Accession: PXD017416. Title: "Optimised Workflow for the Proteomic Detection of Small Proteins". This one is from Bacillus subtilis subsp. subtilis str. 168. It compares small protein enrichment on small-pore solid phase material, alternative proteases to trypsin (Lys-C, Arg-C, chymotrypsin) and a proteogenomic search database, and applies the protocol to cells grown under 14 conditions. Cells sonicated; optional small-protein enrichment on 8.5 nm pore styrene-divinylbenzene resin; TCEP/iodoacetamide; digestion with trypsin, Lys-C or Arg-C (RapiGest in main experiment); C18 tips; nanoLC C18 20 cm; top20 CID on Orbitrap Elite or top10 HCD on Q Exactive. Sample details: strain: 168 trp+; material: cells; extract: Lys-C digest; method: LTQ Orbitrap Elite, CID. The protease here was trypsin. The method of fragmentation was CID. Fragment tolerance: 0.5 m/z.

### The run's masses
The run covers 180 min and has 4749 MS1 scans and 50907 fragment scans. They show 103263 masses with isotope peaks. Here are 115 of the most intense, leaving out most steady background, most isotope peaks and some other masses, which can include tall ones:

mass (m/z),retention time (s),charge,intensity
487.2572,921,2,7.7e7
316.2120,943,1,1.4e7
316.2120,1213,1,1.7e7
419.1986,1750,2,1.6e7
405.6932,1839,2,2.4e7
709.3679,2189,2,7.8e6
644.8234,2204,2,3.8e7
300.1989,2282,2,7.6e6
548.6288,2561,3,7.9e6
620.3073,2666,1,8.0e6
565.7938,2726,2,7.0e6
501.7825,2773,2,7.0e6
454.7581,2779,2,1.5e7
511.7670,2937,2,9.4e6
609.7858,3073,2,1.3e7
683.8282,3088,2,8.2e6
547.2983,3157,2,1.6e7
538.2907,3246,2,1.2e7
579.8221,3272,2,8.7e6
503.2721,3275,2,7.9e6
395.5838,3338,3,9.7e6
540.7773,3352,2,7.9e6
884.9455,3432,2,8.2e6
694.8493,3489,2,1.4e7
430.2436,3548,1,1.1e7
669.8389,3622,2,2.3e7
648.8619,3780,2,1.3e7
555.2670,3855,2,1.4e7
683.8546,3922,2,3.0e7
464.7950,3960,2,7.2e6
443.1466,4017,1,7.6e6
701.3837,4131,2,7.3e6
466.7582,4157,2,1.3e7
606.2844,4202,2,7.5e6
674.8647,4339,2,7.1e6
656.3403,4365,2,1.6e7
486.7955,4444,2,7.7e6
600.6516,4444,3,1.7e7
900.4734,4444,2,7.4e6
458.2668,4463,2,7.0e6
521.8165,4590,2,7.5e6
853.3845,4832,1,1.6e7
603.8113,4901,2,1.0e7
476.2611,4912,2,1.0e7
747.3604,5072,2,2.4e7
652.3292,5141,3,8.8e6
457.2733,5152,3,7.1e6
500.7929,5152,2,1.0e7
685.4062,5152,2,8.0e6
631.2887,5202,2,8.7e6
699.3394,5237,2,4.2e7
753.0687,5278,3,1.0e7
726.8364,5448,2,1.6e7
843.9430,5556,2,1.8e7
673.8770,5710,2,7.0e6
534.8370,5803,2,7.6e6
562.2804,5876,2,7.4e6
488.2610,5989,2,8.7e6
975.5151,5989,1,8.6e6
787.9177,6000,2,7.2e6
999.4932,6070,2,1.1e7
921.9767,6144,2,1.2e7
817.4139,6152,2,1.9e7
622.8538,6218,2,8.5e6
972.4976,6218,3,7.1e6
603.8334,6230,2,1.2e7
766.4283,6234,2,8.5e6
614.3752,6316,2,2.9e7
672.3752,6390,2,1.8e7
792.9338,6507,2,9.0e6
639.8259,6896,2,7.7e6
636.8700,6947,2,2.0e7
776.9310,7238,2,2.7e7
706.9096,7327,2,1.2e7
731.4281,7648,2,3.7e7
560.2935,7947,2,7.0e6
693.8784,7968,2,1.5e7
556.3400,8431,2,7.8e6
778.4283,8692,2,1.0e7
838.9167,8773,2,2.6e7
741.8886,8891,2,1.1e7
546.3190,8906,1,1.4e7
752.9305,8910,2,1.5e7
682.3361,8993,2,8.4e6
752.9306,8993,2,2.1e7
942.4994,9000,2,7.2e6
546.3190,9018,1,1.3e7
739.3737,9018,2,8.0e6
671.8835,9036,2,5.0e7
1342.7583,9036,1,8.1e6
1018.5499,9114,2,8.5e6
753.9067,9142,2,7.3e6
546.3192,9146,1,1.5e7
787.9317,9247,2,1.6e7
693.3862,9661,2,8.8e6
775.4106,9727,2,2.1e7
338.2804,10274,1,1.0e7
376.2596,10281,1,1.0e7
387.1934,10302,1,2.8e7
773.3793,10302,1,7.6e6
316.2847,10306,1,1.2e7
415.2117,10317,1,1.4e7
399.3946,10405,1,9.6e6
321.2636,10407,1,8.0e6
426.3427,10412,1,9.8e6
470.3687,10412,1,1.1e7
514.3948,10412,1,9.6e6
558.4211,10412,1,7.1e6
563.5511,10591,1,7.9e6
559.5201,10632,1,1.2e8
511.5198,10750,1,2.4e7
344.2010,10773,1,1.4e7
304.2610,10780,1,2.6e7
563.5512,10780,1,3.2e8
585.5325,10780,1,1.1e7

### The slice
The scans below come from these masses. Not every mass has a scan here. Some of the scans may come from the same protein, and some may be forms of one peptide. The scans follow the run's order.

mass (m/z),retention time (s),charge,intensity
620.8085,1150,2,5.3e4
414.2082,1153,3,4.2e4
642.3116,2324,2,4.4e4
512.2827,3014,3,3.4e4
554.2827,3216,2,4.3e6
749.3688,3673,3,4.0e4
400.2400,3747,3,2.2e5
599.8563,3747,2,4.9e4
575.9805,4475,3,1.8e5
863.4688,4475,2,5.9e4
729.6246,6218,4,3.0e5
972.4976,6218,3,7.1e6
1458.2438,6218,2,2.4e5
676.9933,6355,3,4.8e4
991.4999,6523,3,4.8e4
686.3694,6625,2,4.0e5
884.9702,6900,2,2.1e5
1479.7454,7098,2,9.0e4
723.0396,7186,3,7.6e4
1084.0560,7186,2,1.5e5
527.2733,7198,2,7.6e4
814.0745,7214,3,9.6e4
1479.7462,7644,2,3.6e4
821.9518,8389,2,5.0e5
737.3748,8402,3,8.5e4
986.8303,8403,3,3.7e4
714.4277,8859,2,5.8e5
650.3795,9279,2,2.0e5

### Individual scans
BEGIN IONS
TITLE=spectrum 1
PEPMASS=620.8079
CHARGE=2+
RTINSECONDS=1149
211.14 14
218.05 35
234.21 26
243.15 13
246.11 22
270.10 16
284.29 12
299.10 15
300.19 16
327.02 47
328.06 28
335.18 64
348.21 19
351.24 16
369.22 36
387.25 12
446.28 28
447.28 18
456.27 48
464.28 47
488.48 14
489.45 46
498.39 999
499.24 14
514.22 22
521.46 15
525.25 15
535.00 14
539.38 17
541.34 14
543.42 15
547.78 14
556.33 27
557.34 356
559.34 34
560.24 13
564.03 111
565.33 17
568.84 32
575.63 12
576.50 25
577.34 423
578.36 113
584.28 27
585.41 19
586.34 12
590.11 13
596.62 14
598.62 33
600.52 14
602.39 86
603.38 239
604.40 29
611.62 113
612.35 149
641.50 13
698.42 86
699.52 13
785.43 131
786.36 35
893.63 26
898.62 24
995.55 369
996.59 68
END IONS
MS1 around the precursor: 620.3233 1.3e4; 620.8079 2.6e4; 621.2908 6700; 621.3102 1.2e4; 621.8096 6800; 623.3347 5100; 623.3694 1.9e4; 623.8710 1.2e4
Possible identities:
#1 NMPISGGHVGGSK (0.99)
From: Aerobic glycerol-3-phosphate dehydrogenase (glpD, P18158)
Fragment assignments: {"234.21": "y2", "584.28": "y6", "698.42": "y8", "785.43": "y9", "898.62": "y10", "995.55": "y11", "498.39": "y11++", "564.03": "y12++", "246.11": "b2", "456.27": "b4", "893.63": "b9", "218.05": "a2", "611.62": "prec-H2O++", "699.52": "y8 M+1", "786.36": "y9 M+1", "996.59": "y11 M+1"}

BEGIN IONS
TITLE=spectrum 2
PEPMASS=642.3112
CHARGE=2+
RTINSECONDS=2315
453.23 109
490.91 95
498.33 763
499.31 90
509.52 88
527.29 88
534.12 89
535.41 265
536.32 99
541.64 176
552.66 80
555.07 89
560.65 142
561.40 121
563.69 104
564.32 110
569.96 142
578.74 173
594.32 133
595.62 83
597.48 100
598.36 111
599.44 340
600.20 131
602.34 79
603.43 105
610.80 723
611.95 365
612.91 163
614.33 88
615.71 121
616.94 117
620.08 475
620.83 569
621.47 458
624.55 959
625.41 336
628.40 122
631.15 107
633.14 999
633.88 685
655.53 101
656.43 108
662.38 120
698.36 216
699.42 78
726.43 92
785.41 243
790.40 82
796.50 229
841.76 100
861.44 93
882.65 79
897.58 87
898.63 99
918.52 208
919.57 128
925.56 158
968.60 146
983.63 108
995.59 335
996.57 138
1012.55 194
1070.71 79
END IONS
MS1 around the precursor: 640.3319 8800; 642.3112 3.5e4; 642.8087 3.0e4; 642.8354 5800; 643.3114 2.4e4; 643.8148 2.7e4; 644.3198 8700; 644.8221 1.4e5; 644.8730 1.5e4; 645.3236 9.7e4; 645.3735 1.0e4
Possible identities:
#1 (+43.01)-NMPISGGHVGGSK (0.25)
From: Aerobic glycerol-3-phosphate dehydrogenase (glpD, P18158), if the peptide is right
Fragment assignments: {"698.36": "y8", "785.41": "y9", "898.63": "y10", "995.59": "y11", "498.33": "y11++", "918.52": "b9-H2O", "633.14": "prec-H2O++", "699.42": "y8 M+1", "919.57": "b9-H2O M+1", "996.57": "y11 M+1"}

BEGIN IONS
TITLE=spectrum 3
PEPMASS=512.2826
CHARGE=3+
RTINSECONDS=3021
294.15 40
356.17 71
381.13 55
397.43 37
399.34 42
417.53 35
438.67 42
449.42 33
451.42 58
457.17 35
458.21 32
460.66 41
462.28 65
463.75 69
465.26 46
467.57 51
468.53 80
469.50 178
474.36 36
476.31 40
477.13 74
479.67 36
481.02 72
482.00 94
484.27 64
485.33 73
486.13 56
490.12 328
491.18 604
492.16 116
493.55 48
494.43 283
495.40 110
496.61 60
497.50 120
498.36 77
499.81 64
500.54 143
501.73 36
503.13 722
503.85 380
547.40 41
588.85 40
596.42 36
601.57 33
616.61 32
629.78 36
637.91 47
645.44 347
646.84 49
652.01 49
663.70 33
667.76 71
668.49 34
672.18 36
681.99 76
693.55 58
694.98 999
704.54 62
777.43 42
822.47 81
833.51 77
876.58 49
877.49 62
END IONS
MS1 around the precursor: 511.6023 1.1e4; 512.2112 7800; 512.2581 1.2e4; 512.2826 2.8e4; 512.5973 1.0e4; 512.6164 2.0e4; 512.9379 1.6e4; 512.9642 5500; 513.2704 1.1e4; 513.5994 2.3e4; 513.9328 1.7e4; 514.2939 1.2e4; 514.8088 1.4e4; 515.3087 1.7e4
Possible identities:
#1 K(+43.01)QQLSDYNRLVK (0.40)
#2 (+43.01)-KQQLSDYNRLVK (0.30)
These differ only in where the modification sits.
From: SPbeta prophage-derived uncharacterized HTH-type transcriptional regulator YopS (yopS, O34766), if the peptide is right
Fragment assignments (best match): {"645.44": "b10++", "694.98": "b11++", "497.50": "y4-H2O or y8++"}

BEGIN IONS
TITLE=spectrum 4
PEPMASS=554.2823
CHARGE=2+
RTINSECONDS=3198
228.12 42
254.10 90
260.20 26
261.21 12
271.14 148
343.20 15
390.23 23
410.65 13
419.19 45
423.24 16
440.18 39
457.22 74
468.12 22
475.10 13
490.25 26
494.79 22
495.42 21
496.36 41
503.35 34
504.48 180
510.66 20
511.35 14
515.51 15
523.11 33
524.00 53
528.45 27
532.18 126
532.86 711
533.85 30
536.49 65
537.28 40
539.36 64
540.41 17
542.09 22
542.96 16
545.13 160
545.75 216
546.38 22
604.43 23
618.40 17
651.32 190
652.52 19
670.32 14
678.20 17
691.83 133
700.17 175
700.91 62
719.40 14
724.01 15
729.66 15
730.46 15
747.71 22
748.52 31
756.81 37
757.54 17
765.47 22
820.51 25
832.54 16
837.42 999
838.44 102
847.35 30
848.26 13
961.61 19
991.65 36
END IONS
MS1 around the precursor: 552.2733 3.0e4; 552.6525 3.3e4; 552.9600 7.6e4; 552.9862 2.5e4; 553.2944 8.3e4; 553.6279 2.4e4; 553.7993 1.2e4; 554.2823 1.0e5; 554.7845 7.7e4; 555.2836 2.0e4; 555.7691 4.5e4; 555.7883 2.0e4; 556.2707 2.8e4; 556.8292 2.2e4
Possible identities:
#1 VK(+43.01)WFNNEK (0.75)
#2 (+43.01)-VKWFNNEK (0.10)
These differ only in where the modification sits.
From: Cold shock protein CspD (cspD, P51777)
Fragment assignments (best match): {"390.23": "y3", "651.32": "y5", "837.42": "y6", "419.19": "y6++", "271.14": "b2", "457.22": "b3", "604.43": "b4", "254.10": "b2-NH3", "440.18": "b3-NH3", "545.13": "prec-H2O++", "652.52": "y5 M+1", "838.44": "y6 M+1"}

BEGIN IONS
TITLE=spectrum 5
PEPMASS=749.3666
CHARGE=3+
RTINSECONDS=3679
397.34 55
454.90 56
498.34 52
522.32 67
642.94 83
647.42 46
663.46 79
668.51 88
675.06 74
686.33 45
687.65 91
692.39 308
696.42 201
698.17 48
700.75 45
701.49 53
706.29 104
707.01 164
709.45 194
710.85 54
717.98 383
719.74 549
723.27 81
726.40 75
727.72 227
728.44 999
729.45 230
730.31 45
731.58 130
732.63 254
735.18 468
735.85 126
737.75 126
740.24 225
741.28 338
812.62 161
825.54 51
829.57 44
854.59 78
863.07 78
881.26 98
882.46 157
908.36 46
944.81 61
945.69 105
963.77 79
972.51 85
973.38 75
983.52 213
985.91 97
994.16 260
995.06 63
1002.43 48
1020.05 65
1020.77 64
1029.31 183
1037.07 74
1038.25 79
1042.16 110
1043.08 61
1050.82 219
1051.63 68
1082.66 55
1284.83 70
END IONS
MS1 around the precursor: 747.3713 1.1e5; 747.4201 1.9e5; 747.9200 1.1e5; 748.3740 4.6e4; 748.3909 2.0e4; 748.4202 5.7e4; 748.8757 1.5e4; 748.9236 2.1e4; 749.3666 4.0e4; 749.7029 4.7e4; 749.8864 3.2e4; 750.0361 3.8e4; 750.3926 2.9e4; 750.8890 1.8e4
Possible identities:
#1 (+43.01)-EALEHPRMTTEDRDYVIK (0.75)
From: Aerobic glycerol-3-phosphate dehydrogenase (glpD, P18158), if the peptide is right
Fragment assignments: {"522.32": "y4", "397.34": "y6++", "908.36": "y7", "454.90": "y7++", "812.62": "y13++", "881.26": "y14++", "945.69": "y15++", "668.51": "y16+++", "727.72": "b12++", "863.07": "b14++", "994.16": "b16++", "1050.82": "b17++", "692.39": "y17+++ or a6"}

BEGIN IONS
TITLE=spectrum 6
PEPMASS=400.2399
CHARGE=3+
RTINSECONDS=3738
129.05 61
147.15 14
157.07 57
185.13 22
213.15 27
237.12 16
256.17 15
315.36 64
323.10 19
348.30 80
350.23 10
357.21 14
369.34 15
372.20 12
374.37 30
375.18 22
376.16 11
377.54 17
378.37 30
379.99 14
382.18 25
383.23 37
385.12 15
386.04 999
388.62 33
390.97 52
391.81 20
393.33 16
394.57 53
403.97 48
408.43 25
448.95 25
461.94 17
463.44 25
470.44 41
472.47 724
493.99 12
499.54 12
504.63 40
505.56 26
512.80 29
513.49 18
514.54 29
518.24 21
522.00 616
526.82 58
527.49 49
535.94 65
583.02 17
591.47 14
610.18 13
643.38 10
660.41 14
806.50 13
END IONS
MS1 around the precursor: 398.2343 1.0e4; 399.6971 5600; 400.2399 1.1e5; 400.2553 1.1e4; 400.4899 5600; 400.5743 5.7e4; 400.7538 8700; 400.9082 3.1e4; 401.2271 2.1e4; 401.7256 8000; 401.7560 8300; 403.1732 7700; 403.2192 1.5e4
Possible identities:
#1 (+43.01)-LVHGGLRYLK (0.85)
From: Aerobic glycerol-3-phosphate dehydrogenase (glpD, P18158)
Fragment assignments: {"403.97": "y7++", "472.47": "y8++", "522.00": "y9++", "348.30": "y9+++", "157.07": "b1", "470.44": "b8++", "526.82": "b9++"}

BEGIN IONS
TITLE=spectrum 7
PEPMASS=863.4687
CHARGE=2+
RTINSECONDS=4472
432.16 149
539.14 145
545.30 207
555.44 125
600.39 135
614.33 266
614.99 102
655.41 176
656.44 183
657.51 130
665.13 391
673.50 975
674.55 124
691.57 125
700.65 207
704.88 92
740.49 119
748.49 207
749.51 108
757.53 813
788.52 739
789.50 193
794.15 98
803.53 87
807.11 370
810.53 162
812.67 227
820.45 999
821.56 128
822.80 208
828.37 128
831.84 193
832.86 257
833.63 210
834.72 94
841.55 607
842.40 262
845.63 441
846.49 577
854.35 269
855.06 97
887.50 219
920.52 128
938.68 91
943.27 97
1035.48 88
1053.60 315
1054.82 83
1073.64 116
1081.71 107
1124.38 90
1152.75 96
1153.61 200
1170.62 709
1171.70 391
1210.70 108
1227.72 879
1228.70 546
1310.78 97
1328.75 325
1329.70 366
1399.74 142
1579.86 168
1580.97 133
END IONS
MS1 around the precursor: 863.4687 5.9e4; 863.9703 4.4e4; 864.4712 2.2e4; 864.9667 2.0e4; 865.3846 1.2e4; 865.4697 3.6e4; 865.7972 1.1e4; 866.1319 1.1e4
Possible identities:
#1 IVNATGPWVDQLREK (0.99)
From: Aerobic glycerol-3-phosphate dehydrogenase (glpD, P18158)
Fragment assignments: {"432.16": "y3", "545.30": "y4", "673.50": "y5", "788.52": "y6", "887.50": "y7", "1073.64": "y8", "1170.62": "y9", "1227.72": "y10", "614.33": "y10++", "1328.75": "y11", "665.13": "y11++", "1399.74": "y12", "700.65": "y12++", "757.53": "y13++", "807.11": "y14++", "938.68": "b9", "1053.60": "b10", "1579.86": "b14", "655.41": "y5-H2O", "656.44": "y5-NH3", "1210.70": "y10-NH3", "1310.78": "y11-H2O", "920.52": "b9-H2O", "1153.61": "y9-NH3 or a11", "674.55": "y5 M+1", "789.50": "y6 M+1", "1171.70": "y9 M+1", "1228.70": "y10 M+1", "1580.97": "b14 M+1"}

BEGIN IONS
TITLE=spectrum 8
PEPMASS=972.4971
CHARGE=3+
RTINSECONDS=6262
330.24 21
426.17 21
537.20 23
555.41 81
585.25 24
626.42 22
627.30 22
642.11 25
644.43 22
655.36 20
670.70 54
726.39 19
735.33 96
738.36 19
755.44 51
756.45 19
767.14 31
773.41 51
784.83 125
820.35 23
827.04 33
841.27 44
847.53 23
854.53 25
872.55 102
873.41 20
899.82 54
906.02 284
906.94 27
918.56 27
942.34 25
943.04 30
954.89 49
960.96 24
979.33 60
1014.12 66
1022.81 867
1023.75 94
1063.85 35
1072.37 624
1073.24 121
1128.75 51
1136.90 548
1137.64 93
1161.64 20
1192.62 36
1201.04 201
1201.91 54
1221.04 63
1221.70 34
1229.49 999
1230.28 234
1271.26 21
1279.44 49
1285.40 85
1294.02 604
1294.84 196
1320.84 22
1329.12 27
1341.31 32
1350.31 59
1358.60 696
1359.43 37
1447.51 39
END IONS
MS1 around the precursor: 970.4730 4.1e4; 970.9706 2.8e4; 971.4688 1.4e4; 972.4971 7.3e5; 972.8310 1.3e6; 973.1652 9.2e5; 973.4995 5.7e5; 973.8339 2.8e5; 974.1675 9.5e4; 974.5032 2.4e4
Possible identities:
#1 SLEEGQEVSFEIVEGNRGPQASNVVKL (0.99)
From: Cold shock protein CspD (cspD, P51777)
Fragment assignments: {"735.33": "y14++", "784.83": "y15++", "1022.81": "y19++", "1072.37": "y20++", "1136.90": "y21++", "1201.04": "y22++", "1294.02": "y24++", "1358.60": "y25++", "644.43": "b6", "773.41": "b7", "872.55": "b8", "1447.51": "b13", "942.34": "b9-NH3", "1229.49": "b23++ or y23++", "873.41": "b8 M+1"}

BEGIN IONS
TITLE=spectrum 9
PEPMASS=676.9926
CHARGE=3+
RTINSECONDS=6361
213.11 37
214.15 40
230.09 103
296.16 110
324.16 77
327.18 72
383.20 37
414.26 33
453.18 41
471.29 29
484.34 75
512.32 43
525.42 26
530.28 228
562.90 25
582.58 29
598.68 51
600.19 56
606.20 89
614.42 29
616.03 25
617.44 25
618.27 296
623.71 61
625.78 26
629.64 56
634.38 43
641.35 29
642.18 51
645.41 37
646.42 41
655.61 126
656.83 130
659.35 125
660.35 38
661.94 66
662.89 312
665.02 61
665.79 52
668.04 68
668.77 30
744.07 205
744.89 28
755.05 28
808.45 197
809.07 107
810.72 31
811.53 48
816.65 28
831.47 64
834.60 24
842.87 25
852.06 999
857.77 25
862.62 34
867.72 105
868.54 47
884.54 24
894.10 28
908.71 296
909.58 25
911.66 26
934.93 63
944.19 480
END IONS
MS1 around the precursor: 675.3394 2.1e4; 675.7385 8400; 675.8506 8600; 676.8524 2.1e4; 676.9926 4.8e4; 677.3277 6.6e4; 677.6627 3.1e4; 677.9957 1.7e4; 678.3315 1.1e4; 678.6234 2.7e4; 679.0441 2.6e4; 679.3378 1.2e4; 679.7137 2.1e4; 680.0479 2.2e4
Possible identities:
#1 (+43.01)-VALSEMQDFAAGTSSRSTK (0.35)
From: Aerobic glycerol-3-phosphate dehydrogenase (glpD, P18158), if the peptide is right
Fragment assignments: {"614.42": "y12++", "744.07": "y14++", "808.45": "y15++", "852.06": "y16++", "908.71": "y17++", "606.20": "y17+++", "944.19": "y18++", "214.15": "b2", "327.18": "b3", "414.26": "b4", "230.09": "y2-H2O"}

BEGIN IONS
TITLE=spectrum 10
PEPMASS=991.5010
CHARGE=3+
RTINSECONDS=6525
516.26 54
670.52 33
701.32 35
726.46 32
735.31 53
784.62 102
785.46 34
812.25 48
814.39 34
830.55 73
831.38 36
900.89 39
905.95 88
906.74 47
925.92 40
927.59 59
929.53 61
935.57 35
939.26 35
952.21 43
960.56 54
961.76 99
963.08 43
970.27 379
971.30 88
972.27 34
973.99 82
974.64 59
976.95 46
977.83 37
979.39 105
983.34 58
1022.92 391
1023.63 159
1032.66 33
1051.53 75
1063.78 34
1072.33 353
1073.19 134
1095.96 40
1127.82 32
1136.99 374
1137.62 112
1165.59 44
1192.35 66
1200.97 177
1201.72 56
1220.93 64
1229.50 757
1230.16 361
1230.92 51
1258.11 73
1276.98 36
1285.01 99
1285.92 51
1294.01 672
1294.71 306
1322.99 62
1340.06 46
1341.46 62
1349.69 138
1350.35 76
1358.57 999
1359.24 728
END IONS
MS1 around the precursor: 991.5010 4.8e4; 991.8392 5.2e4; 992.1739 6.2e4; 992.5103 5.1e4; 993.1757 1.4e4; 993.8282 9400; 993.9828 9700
Compared with scan 8, this peptide measures about 57.01 Da heavier. Recurring here: that scan's y15++, y19++, y20++, y21++, y24++ and y25++. Moved by the same mass, divided by the ion's charge: that scan's b6 to 701.32, b7 to 830.55, b8 to 929.53, y22++ to 1229.50 (y23++ here).
Possible identities:
#1 (+57.02)-SLEEGQEVSFEIVEGNRGPQASNVVKL (0.65)
From: Cold shock protein CspD (cspD, P51777), if the peptide is right
Fragment assignments: {"670.52": "y13++", "784.62": "y15++", "979.39": "y18++", "1022.92": "y19++", "1072.33": "y20++", "1136.99": "y21++", "1229.50": "y23++", "1294.01": "y24++", "1358.57": "y25++", "516.26": "b4", "701.32": "b6", "830.55": "b7", "929.53": "b8", "1258.11": "b23++", "905.95": "y17++ or y25+++", "1200.97": "y22++ or b22++", "1285.01": "y24-H2O++ or y24-NH3++", "831.38": "b7 M+1"}

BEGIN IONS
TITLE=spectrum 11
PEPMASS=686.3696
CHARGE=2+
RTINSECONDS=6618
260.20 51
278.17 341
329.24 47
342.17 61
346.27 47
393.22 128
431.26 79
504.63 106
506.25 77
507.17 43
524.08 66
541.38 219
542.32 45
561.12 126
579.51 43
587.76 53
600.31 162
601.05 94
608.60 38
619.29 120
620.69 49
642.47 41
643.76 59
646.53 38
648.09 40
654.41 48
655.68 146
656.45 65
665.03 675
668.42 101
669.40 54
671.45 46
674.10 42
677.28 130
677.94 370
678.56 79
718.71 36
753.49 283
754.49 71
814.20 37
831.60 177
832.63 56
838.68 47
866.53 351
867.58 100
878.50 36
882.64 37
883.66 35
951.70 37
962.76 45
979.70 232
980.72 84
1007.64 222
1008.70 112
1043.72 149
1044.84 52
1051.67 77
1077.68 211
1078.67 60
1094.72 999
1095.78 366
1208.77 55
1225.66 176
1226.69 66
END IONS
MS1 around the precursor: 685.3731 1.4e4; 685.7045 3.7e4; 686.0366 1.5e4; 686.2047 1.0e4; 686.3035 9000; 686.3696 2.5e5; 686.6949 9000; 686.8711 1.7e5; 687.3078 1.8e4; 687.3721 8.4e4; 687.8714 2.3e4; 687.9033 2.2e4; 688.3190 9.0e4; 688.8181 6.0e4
Possible identities:
#1 (+43.01)-ERPDLVLLDMK (0.85)
From: Sporulation initiation phosphotransferase F (spo0F, P06628)
Fragment assignments: {"278.17": "y2", "393.22": "y3", "506.25": "y4", "619.29": "y5", "831.60": "y7", "1043.72": "y9", "600.31": "y10++", "329.24": "b2", "541.38": "b4", "654.41": "b5", "753.49": "b6", "866.53": "b7", "979.70": "b8", "1094.72": "b9", "1225.66": "b10", "260.20": "y2-H2O", "962.76": "b8-NH3", "1077.68": "b9-NH3", "1208.77": "b10-NH3", "951.70": "a8", "677.28": "prec-H2O++", "542.32": "b4 M+1", "754.49": "b6 M+1", "832.63": "y7 M+1", "867.58": "b7 M+1", "980.72": "b8 M+1", "1044.84": "y9 M+1", "1078.67": "b9-NH3 M+1", "1095.78": "b9 M+1", "1226.69": "b10 M+1"}

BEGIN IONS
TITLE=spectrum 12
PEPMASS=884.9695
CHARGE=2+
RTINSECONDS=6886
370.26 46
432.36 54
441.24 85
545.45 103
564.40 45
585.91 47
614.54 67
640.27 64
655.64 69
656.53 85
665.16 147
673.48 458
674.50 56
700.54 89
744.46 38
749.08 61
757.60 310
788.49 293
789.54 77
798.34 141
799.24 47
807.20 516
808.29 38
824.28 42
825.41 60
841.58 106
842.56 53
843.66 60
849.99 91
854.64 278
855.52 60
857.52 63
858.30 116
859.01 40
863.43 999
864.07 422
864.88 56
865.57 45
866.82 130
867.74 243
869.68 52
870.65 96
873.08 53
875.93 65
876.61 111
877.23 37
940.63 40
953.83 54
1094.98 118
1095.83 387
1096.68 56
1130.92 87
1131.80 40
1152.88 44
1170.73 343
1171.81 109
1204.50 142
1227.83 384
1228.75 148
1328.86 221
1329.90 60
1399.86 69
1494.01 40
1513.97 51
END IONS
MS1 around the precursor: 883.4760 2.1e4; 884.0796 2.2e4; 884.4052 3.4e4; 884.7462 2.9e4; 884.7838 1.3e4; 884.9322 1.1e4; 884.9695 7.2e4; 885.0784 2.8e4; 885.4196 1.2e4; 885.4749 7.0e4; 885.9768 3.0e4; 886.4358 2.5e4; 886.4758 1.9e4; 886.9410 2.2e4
Compared with scan 7, this peptide measures about 43.00 Da heavier. Recurring here: scan 7's y10, y10++, y11, y11++, y12, y12++, y13++ and y14++. Moved by the same mass: that scan's b10 to 1096.68.
Possible identities:
#1 (+43.01)-IVNATGPWVDQLREK (0.85)
From: Aerobic glycerol-3-phosphate dehydrogenase (glpD, P18158)
Fragment assignments: {"432.36": "y3", "545.45": "y4", "673.48": "y5", "788.49": "y6", "1170.73": "y9", "585.91": "y9++", "1227.83": "y10", "614.54": "y10++", "1328.86": "y11", "665.16": "y11++", "1399.86": "y12", "700.54": "y12++", "1513.97": "y13", "757.60": "y13++", "807.20": "y14++", "370.26": "b3", "441.24": "b4", "1096.68": "b10", "1494.01": "b13", "869.68": "y7-H2O", "870.65": "y7-NH3", "865.57": "b8-NH3", "854.64": "a8", "674.50": "y5 M+1", "789.54": "y6 M+1", "1171.81": "y9 M+1", "1228.75": "y10 M+1", "1329.90": "y11 M+1"}

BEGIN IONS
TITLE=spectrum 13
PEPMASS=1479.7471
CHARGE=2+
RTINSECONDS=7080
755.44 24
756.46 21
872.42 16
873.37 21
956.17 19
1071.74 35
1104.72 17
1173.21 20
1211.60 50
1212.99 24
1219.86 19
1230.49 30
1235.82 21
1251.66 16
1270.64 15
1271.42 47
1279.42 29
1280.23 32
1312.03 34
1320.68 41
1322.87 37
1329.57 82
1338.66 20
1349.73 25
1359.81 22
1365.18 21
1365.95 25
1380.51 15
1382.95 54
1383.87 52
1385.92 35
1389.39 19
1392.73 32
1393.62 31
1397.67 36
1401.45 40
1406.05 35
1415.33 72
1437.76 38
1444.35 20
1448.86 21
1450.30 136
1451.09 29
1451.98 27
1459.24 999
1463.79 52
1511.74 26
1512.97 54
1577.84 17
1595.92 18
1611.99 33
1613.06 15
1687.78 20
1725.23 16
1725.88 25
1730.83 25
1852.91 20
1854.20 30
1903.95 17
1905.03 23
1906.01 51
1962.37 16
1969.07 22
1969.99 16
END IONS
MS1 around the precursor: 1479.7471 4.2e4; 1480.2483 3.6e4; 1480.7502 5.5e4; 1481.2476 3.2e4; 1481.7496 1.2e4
Possible identities: none found

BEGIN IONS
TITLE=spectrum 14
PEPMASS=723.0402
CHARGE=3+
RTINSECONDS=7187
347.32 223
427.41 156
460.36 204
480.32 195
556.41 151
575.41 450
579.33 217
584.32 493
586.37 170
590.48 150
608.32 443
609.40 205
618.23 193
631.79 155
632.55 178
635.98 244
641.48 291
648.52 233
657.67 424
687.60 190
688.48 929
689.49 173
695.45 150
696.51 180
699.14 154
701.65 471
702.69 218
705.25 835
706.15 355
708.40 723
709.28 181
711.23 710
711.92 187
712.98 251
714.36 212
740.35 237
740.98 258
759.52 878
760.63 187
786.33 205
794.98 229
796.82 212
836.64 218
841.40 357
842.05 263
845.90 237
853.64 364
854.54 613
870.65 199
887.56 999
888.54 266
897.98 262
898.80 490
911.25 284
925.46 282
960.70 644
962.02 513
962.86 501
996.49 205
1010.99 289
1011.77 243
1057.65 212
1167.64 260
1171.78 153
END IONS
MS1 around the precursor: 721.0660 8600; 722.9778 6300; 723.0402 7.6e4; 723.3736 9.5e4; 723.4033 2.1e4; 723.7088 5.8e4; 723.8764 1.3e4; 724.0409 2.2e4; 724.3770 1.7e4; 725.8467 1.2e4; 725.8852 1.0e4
Possible identities:
#1 EGYQTFQAANGLQALDIVTK (0.99)
From: Sporulation initiation phosphotransferase F (spo0F, P06628)
Fragment assignments: {"347.32": "y3", "460.36": "y4", "575.41": "y5", "688.48": "y6", "759.52": "y7", "887.56": "y8", "1057.65": "y10", "1171.78": "y11", "586.37": "y11++", "657.67": "y13++", "794.98": "y15++", "579.33": "b5", "925.46": "b8", "996.49": "b9", "1167.64": "b11", "584.32": "b11++", "705.25": "b13++", "740.35": "b14++", "911.25": "b17++", "960.70": "b18++", "854.54": "b16++ or b7", "689.49": "y6 M+1", "760.63": "y7 M+1", "888.54": "y8 M+1"}

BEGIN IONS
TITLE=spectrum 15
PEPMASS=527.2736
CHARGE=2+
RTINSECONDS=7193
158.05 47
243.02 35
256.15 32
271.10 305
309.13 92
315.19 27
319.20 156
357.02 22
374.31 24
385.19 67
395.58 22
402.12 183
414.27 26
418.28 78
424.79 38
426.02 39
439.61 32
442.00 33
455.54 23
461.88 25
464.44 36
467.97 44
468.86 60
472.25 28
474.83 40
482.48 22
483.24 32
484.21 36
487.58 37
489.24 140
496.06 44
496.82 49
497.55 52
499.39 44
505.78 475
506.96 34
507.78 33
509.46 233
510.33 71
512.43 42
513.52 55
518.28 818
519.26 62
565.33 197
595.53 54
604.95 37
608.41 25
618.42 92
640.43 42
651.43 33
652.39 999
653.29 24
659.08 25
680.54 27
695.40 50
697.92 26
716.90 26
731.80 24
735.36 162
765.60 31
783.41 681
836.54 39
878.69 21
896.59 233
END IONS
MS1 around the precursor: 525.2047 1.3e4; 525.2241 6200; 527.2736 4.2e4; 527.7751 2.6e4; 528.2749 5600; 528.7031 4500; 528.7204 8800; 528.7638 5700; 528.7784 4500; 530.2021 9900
Possible identities:
#1 (+43.01)-NLMSFVTAK (0.90)
From: Aerobic glycerol-3-phosphate dehydrogenase (glpD, P18158)
Fragment assignments: {"319.20": "y3", "418.28": "y4", "565.33": "y5", "652.39": "y6", "783.41": "y7", "896.59": "y8", "158.05": "b1", "271.10": "b2", "402.12": "b3", "489.24": "b4", "735.36": "b6", "836.54": "b7", "385.19": "b3-NH3", "472.25": "b4-NH3", "518.28": "prec-H2O++", "653.29": "y6 M+1"}

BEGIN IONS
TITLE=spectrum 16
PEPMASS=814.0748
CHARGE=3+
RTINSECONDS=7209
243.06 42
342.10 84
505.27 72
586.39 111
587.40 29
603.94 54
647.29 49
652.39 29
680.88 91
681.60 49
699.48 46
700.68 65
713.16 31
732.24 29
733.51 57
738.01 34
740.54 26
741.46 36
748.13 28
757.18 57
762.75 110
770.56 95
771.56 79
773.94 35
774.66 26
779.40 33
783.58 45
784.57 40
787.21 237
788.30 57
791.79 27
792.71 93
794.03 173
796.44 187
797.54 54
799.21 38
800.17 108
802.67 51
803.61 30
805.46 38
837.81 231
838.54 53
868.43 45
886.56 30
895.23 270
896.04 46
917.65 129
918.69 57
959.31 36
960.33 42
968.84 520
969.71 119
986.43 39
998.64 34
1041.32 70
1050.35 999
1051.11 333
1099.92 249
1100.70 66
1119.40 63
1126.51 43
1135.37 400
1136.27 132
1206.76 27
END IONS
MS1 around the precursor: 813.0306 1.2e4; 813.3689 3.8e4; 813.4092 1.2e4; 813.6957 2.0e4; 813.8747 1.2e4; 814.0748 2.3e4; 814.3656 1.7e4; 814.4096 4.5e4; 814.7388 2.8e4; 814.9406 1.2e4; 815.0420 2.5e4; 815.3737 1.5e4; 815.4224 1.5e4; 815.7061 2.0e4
Possible identities:
#1 (+43.01)-QAVYFDTPDGRMVFAIPREGK (0.90)
From: Aerobic glycerol-3-phosphate dehydrogenase (glpD, P18158)
Fragment assignments: {"586.39": "y5", "699.48": "y6", "770.56": "y7", "917.65": "y8", "680.88": "y12++", "787.21": "y14++", "837.81": "y15++", "895.23": "y16++", "968.84": "y17++", "1050.35": "y18++", "1099.92": "y19++", "1135.37": "y20++", "243.06": "b2", "342.10": "b3", "505.27": "b4", "868.43": "b7", "762.75": "b13++", "998.64": "y9-H2O", "587.40": "y5 M+1", "918.69": "y8 M+1"}

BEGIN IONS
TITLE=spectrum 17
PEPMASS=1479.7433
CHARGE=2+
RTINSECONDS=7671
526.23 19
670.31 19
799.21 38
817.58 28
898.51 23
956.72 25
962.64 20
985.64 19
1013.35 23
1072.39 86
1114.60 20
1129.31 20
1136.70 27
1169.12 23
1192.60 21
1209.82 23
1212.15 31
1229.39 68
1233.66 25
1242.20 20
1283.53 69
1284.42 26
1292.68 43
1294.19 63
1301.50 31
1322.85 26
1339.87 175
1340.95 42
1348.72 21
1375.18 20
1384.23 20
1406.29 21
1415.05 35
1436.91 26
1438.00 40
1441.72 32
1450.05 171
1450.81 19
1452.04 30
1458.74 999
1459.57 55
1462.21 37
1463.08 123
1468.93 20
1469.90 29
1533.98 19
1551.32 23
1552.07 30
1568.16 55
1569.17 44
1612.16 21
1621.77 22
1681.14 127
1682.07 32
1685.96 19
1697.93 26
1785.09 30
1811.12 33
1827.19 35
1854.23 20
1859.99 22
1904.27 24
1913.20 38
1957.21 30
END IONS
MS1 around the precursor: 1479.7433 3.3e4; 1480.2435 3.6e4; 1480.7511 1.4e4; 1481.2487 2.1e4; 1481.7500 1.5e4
Possible identities:
#1 (+43.01)-SLEEGQEVSFEIVEGNRGPQASNVVKL (0.30)
From: Cold shock protein CspD (cspD, P51777), if the peptide is right
Fragment assignments: {"1339.87": "y13", "1468.93": "y14", "1568.16": "y15", "1681.14": "y16", "1957.21": "y18", "1072.39": "y20++", "1229.39": "y23++", "1322.85": "y13-NH3", "1452.04": "y14-NH3", "898.51": "b8-NH3", "985.64": "b9-NH3", "1340.95": "y13 M+1", "1569.17": "y15 M+1", "1682.07": "y16 M+1"}

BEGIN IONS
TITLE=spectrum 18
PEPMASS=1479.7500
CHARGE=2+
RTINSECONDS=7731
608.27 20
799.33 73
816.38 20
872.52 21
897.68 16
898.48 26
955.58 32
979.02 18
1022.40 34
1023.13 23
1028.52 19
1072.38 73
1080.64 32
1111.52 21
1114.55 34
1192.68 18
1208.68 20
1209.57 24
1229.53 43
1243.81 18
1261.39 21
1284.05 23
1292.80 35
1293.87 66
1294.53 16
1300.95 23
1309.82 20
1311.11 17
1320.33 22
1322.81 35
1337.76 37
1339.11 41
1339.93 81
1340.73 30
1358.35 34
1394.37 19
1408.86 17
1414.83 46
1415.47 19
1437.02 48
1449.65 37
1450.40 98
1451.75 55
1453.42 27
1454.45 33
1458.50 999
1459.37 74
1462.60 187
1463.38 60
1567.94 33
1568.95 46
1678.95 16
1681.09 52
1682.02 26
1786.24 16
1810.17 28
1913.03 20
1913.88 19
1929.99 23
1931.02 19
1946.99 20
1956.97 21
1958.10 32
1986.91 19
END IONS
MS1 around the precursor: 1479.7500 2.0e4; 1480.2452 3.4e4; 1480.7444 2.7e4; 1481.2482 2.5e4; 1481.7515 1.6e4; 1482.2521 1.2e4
Compared with scan 8, this peptide measures about 43.02 Da heavier. Recurring here: that scan's y20++, y24++ and y25++.
Possible identities:
#1 (+43.01)-SLEEGQEVSFEIVEGNRGPQASNVVKL (0.80)
From: Cold shock protein CspD (cspD, P51777), if the peptide is right
Fragment assignments: {"955.58": "y9", "1339.93": "y13", "1567.94": "y15", "1681.09": "y16", "1810.17": "y17", "1956.97": "y18", "1072.38": "y20++", "1229.53": "y23++", "1293.87": "y24++", "1358.35": "y25++", "1946.99": "b17", "1322.81": "y13-NH3", "1451.75": "y14-NH3", "799.33": "b7-NH3", "898.48": "b8-NH3", "1929.99": "b17-NH3", "1462.60": "a13", "1682.02": "y16 M+1", "1931.02": "b17-NH3 M+1"}

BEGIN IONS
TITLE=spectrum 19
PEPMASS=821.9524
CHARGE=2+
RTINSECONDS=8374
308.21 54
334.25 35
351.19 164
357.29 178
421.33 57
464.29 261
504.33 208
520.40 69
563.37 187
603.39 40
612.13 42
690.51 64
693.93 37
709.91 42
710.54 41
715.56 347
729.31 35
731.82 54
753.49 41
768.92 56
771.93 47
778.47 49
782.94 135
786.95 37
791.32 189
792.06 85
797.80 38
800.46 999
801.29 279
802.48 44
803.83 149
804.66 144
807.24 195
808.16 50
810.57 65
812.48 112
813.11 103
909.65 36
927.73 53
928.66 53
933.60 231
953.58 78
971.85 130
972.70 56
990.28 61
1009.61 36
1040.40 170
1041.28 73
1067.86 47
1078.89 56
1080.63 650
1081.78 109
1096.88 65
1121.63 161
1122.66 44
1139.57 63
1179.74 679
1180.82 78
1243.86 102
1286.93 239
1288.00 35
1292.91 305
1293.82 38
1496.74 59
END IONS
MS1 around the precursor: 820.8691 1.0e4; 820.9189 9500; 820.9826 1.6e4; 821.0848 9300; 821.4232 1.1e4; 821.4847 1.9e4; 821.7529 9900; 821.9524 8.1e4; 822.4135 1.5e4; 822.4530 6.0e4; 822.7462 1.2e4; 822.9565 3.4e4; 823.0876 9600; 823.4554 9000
Possible identities:
#1 (+43.01)-GIHLVFDQSVFPLK (0.90)
From: Aerobic glycerol-3-phosphate dehydrogenase (glpD, P18158)
Fragment assignments: {"357.29": "y3", "504.33": "y4", "603.39": "y5", "690.51": "y6", "933.60": "y8", "1080.63": "y9", "1179.74": "y10", "1292.91": "y11", "715.56": "y12++", "771.93": "y13++", "351.19": "b3", "464.29": "b4", "563.37": "b5", "710.54": "b6", "953.58": "b8", "1139.57": "b10", "1496.74": "b13", "800.46": "y7-H2O", "1121.63": "b10-H2O", "813.11": "prec-H2O++", "801.29": "y7-H2O M+1", "1081.78": "y9 M+1", "1180.82": "y10 M+1", "1293.82": "y11 M+1"}

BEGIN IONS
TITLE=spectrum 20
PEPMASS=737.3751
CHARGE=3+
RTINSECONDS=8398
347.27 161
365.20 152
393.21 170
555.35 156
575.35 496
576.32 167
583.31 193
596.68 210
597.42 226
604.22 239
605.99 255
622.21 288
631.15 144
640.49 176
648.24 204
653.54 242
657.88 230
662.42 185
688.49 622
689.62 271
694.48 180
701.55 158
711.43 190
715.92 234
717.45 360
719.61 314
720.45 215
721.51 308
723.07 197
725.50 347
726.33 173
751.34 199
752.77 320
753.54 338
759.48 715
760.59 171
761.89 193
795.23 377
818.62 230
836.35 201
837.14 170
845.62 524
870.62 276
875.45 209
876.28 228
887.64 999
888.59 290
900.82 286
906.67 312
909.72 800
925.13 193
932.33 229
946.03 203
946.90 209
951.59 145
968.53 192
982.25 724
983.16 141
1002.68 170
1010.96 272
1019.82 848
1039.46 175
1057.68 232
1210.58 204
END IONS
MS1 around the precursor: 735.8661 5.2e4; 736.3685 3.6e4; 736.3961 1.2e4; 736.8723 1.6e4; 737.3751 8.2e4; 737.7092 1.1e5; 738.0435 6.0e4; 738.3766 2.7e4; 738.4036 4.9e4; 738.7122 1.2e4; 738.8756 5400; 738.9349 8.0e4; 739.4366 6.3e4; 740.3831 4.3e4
Against scan 14, this peptide measures about 43.00 Da heavier. Recurring here: that scan's y3, y5, y6, y7, y8, y10 and y15++. Shifted by that mass, divided by the ion's charge: scan 14's b8 to 968.53, b9 to 1039.46, b11 to 1210.58, b11++ to 605.99, b14++ to 761.89.
Possible identities:
#1 (+43.01)-EGYQTFQAANGLQALDIVTK (0.80)
From: Sporulation initiation phosphotransferase F (spo0F, P06628), if the peptide is right
Fragment assignments: {"347.27": "y3", "575.35": "y5", "688.49": "y6", "759.48": "y7", "887.64": "y8", "1057.68": "y10", "721.51": "y14++", "795.23": "y15++", "845.62": "y16++", "909.72": "y17++", "1019.82": "y19++", "393.21": "b3", "968.53": "b8", "1039.46": "b9", "1210.58": "b11", "605.99": "b11++", "662.42": "b12++", "761.89": "b14++", "818.62": "b15++", "982.25": "b18++", "604.22": "b5-H2O", "751.34": "b6-H2O", "653.54": "b12-H2O++", "717.45": "b13-H2O++", "752.77": "b14-H2O++", "365.20": "a3", "622.21": "b5 or y12++", "576.32": "y5 M+1", "689.62": "y6 M+1", "760.59": "y7 M+1", "888.59": "y8 M+1"}

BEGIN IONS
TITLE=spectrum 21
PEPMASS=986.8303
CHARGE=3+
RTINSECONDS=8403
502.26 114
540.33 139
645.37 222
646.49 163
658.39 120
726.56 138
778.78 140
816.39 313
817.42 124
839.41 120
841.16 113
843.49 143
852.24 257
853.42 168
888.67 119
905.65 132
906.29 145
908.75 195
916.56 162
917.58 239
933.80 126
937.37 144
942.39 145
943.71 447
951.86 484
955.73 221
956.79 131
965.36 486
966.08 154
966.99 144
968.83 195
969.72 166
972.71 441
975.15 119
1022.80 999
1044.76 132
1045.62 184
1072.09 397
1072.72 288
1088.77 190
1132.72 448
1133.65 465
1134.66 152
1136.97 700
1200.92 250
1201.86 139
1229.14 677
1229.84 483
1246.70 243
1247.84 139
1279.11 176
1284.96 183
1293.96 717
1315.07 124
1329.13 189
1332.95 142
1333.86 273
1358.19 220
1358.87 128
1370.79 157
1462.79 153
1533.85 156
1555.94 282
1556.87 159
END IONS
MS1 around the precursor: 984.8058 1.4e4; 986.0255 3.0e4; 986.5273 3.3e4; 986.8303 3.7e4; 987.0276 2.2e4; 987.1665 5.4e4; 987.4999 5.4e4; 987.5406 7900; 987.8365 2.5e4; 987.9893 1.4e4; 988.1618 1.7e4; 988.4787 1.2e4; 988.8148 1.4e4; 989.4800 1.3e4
Possible identities:
#1 (+43.01)-SLEEGQEVSFEIVEGNRGPQASNVVKL (0.30)
From: Cold shock protein CspD (cspD, P51777), if the peptide is right
Fragment assignments: {"955.73": "y9", "841.16": "y16++", "905.65": "y17++", "1022.80": "y19++", "1072.09": "y20++", "1136.97": "y21++", "1200.92": "y22++", "1229.14": "y23++", "1293.96": "y24++", "1358.19": "y25++", "943.71": "y26+++", "502.26": "b4", "816.39": "b7", "817.42": "b7 M+1", "956.79": "y9 M+1"}

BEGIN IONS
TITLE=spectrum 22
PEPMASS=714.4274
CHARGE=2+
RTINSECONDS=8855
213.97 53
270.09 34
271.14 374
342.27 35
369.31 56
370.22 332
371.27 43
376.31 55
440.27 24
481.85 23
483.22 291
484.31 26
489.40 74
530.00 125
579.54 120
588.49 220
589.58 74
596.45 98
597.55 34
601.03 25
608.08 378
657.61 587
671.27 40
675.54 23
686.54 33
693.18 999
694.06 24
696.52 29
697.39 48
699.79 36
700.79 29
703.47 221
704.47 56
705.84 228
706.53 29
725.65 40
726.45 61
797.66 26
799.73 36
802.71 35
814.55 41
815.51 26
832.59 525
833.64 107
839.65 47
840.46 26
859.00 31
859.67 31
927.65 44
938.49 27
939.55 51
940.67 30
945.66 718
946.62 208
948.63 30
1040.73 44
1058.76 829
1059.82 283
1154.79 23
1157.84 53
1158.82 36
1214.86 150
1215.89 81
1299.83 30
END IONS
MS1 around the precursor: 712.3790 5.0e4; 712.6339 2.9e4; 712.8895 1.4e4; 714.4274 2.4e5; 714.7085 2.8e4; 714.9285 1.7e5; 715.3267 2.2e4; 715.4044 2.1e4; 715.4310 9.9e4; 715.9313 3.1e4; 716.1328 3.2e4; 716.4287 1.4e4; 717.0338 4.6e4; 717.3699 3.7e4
Possible identities:
#1 (+43.01)-AVGVLIEDVLTKK (0.90)
From: Aerobic glycerol-3-phosphate dehydrogenase (glpD, P18158)
Fragment assignments: {"376.31": "y3", "489.40": "y4", "588.49": "y5", "703.47": "y6", "832.59": "y7", "945.66": "y8", "1058.76": "y9", "530.00": "y9++", "1157.84": "y10", "579.54": "y10++", "1214.86": "y11", "608.08": "y11++", "657.61": "y12++", "271.14": "b3", "370.22": "b4", "483.22": "b5", "596.45": "b6", "840.46": "b8", "939.55": "b9", "686.54": "y6-NH3", "814.55": "y7-H2O", "927.65": "y8-H2O", "1040.73": "y9-H2O", "342.27": "a4", "371.27": "b4 M+1", "484.31": "b5 M+1", "589.58": "y5 M+1", "597.55": "b6 M+1", "704.47": "y6 M+1", "833.64": "y7 M+1", "940.67": "b9 M+1", "946.62": "y8 M+1", "1059.82": "y9 M+1", "1158.82": "y10 M+1", "1215.89": "y11 M+1"}

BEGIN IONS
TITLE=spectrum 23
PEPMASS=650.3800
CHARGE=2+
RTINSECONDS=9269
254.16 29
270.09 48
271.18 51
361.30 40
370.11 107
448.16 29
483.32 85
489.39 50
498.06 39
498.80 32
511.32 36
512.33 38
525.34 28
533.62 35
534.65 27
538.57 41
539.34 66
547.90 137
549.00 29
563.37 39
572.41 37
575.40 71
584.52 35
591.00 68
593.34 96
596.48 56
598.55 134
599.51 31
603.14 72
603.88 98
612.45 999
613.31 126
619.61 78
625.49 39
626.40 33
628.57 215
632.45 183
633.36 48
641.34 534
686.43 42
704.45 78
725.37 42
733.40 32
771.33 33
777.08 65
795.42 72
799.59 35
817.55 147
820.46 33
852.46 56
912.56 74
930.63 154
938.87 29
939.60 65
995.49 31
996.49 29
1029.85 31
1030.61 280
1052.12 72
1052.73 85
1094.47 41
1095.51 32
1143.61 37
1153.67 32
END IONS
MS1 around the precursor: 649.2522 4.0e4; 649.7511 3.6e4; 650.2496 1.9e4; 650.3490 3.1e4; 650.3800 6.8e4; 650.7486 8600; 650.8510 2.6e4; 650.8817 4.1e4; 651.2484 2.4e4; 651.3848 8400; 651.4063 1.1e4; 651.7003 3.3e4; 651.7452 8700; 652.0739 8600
Against scan 22, this peptide measures about 128.09 Da lighter. Recurring here: scan 22's b3, b4, b5, b6 and b9. Moved by the same mass: that scan's y4 to 361.30 (y3 here), y6 to 575.40 (y5 here), y7 to 704.45 (y6 here), y8 to 817.55 (y7 here), y9 to 930.63 (y8 here).
Possible identities:
#1 (+43.01)-AVGVLIEDVLTK (0.90)
From: Aerobic glycerol-3-phosphate dehydrogenase (glpD, P18158)
Fragment assignments: {"361.30": "y3", "575.40": "y5", "704.45": "y6", "817.55": "y7", "930.63": "y8", "593.34": "y11++", "271.18": "b3", "370.11": "b4", "483.32": "b5", "596.48": "b6", "939.60": "b9", "1052.73": "b10", "1153.67": "b11", "686.43": "y6-H2O", "799.59": "y7-H2O", "912.56": "y8-H2O", "641.34": "prec-H2O++"}

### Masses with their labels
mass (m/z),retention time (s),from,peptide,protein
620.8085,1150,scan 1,NMPISGGHVGGSK,glpD
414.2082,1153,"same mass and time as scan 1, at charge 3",NMPISGGHVGGSK,glpD
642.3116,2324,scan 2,(+43.01)-NMPISGGHVGGSK (only a guess),"glpD, if the peptide is right"
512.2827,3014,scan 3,K(+43.01)QQLSDYNRLVK (only a guess),"yopS, if the peptide is right"
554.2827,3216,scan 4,VK(+43.01)WFNNEK (site uncertain),cspD
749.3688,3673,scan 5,(+43.01)-EALEHPRMTTEDRDYVIK (uncertain),"glpD, if the peptide is right"
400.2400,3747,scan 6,(+43.01)-LVHGGLRYLK,glpD
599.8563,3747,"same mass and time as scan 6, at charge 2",(+43.01)-LVHGGLRYLK,glpD
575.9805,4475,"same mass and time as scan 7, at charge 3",IVNATGPWVDQLREK,glpD
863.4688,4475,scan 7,IVNATGPWVDQLREK,glpD
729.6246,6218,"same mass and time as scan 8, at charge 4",SLEEGQEVSFEIVEGNRGPQASNVVKL,cspD
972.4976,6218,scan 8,SLEEGQEVSFEIVEGNRGPQASNVVKL,cspD
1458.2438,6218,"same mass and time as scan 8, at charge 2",SLEEGQEVSFEIVEGNRGPQASNVVKL,cspD
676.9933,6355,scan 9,(+43.01)-VALSEMQDFAAGTSSRSTK (only a guess),"glpD, if the peptide is right"
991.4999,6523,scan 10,(+57.02)-SLEEGQEVSFEIVEGNRGPQASNVVKL (uncertain),"cspD, if the peptide is right"
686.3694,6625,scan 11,(+43.01)-ERPDLVLLDMK,spo0F
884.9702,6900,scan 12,(+43.01)-IVNATGPWVDQLREK,glpD
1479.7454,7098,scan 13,unassigned,-
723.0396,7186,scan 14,EGYQTFQAANGLQALDIVTK,spo0F
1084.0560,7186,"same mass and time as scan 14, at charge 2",EGYQTFQAANGLQALDIVTK,spo0F
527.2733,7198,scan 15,(+43.01)-NLMSFVTAK,glpD
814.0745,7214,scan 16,(+43.01)-QAVYFDTPDGRMVFAIPREGK,glpD
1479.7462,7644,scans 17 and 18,(+43.01)-SLEEGQEVSFEIVEGNRGPQASNVVKL (uncertain),"cspD, if the peptide is right"
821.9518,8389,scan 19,(+43.01)-GIHLVFDQSVFPLK,glpD
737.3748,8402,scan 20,(+43.01)-EGYQTFQAANGLQALDIVTK (uncertain),"spo0F, if the peptide is right"
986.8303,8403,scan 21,(+43.01)-SLEEGQEVSFEIVEGNRGPQASNVVKL (only a guess),"cspD, if the peptide is right"
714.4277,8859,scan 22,(+43.01)-AVGVLIEDVLTKK,glpD
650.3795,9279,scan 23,(+43.01)-AVGVLIEDVLTK,glpD

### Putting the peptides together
- Scans 1, 6, 7, 12, 15, 16, 19, 22 and 23: 8 peptides of Aerobic glycerol-3-phosphate dehydrogenase (glpD, P18158). These scans cover residues 67-76, 207-219, 228-242, 256-290 and 410-431 of its 555 residues. Scans 2, 5 and 9 may belong here too.
- Scans 4 and 8: 2 peptides of Cold shock protein CspD (cspD, P51777). These scans cover residues 6-13 and 40-66 of its 66 residues. Scans 10, 17, 18 and 21 may belong here too.
- Scans 11 and 14: 2 peptides of Sporulation initiation phosphotransferase F (spo0F, P06628). These scans cover residues 26-56 of its 124 residues. Scan 20 may belong here too.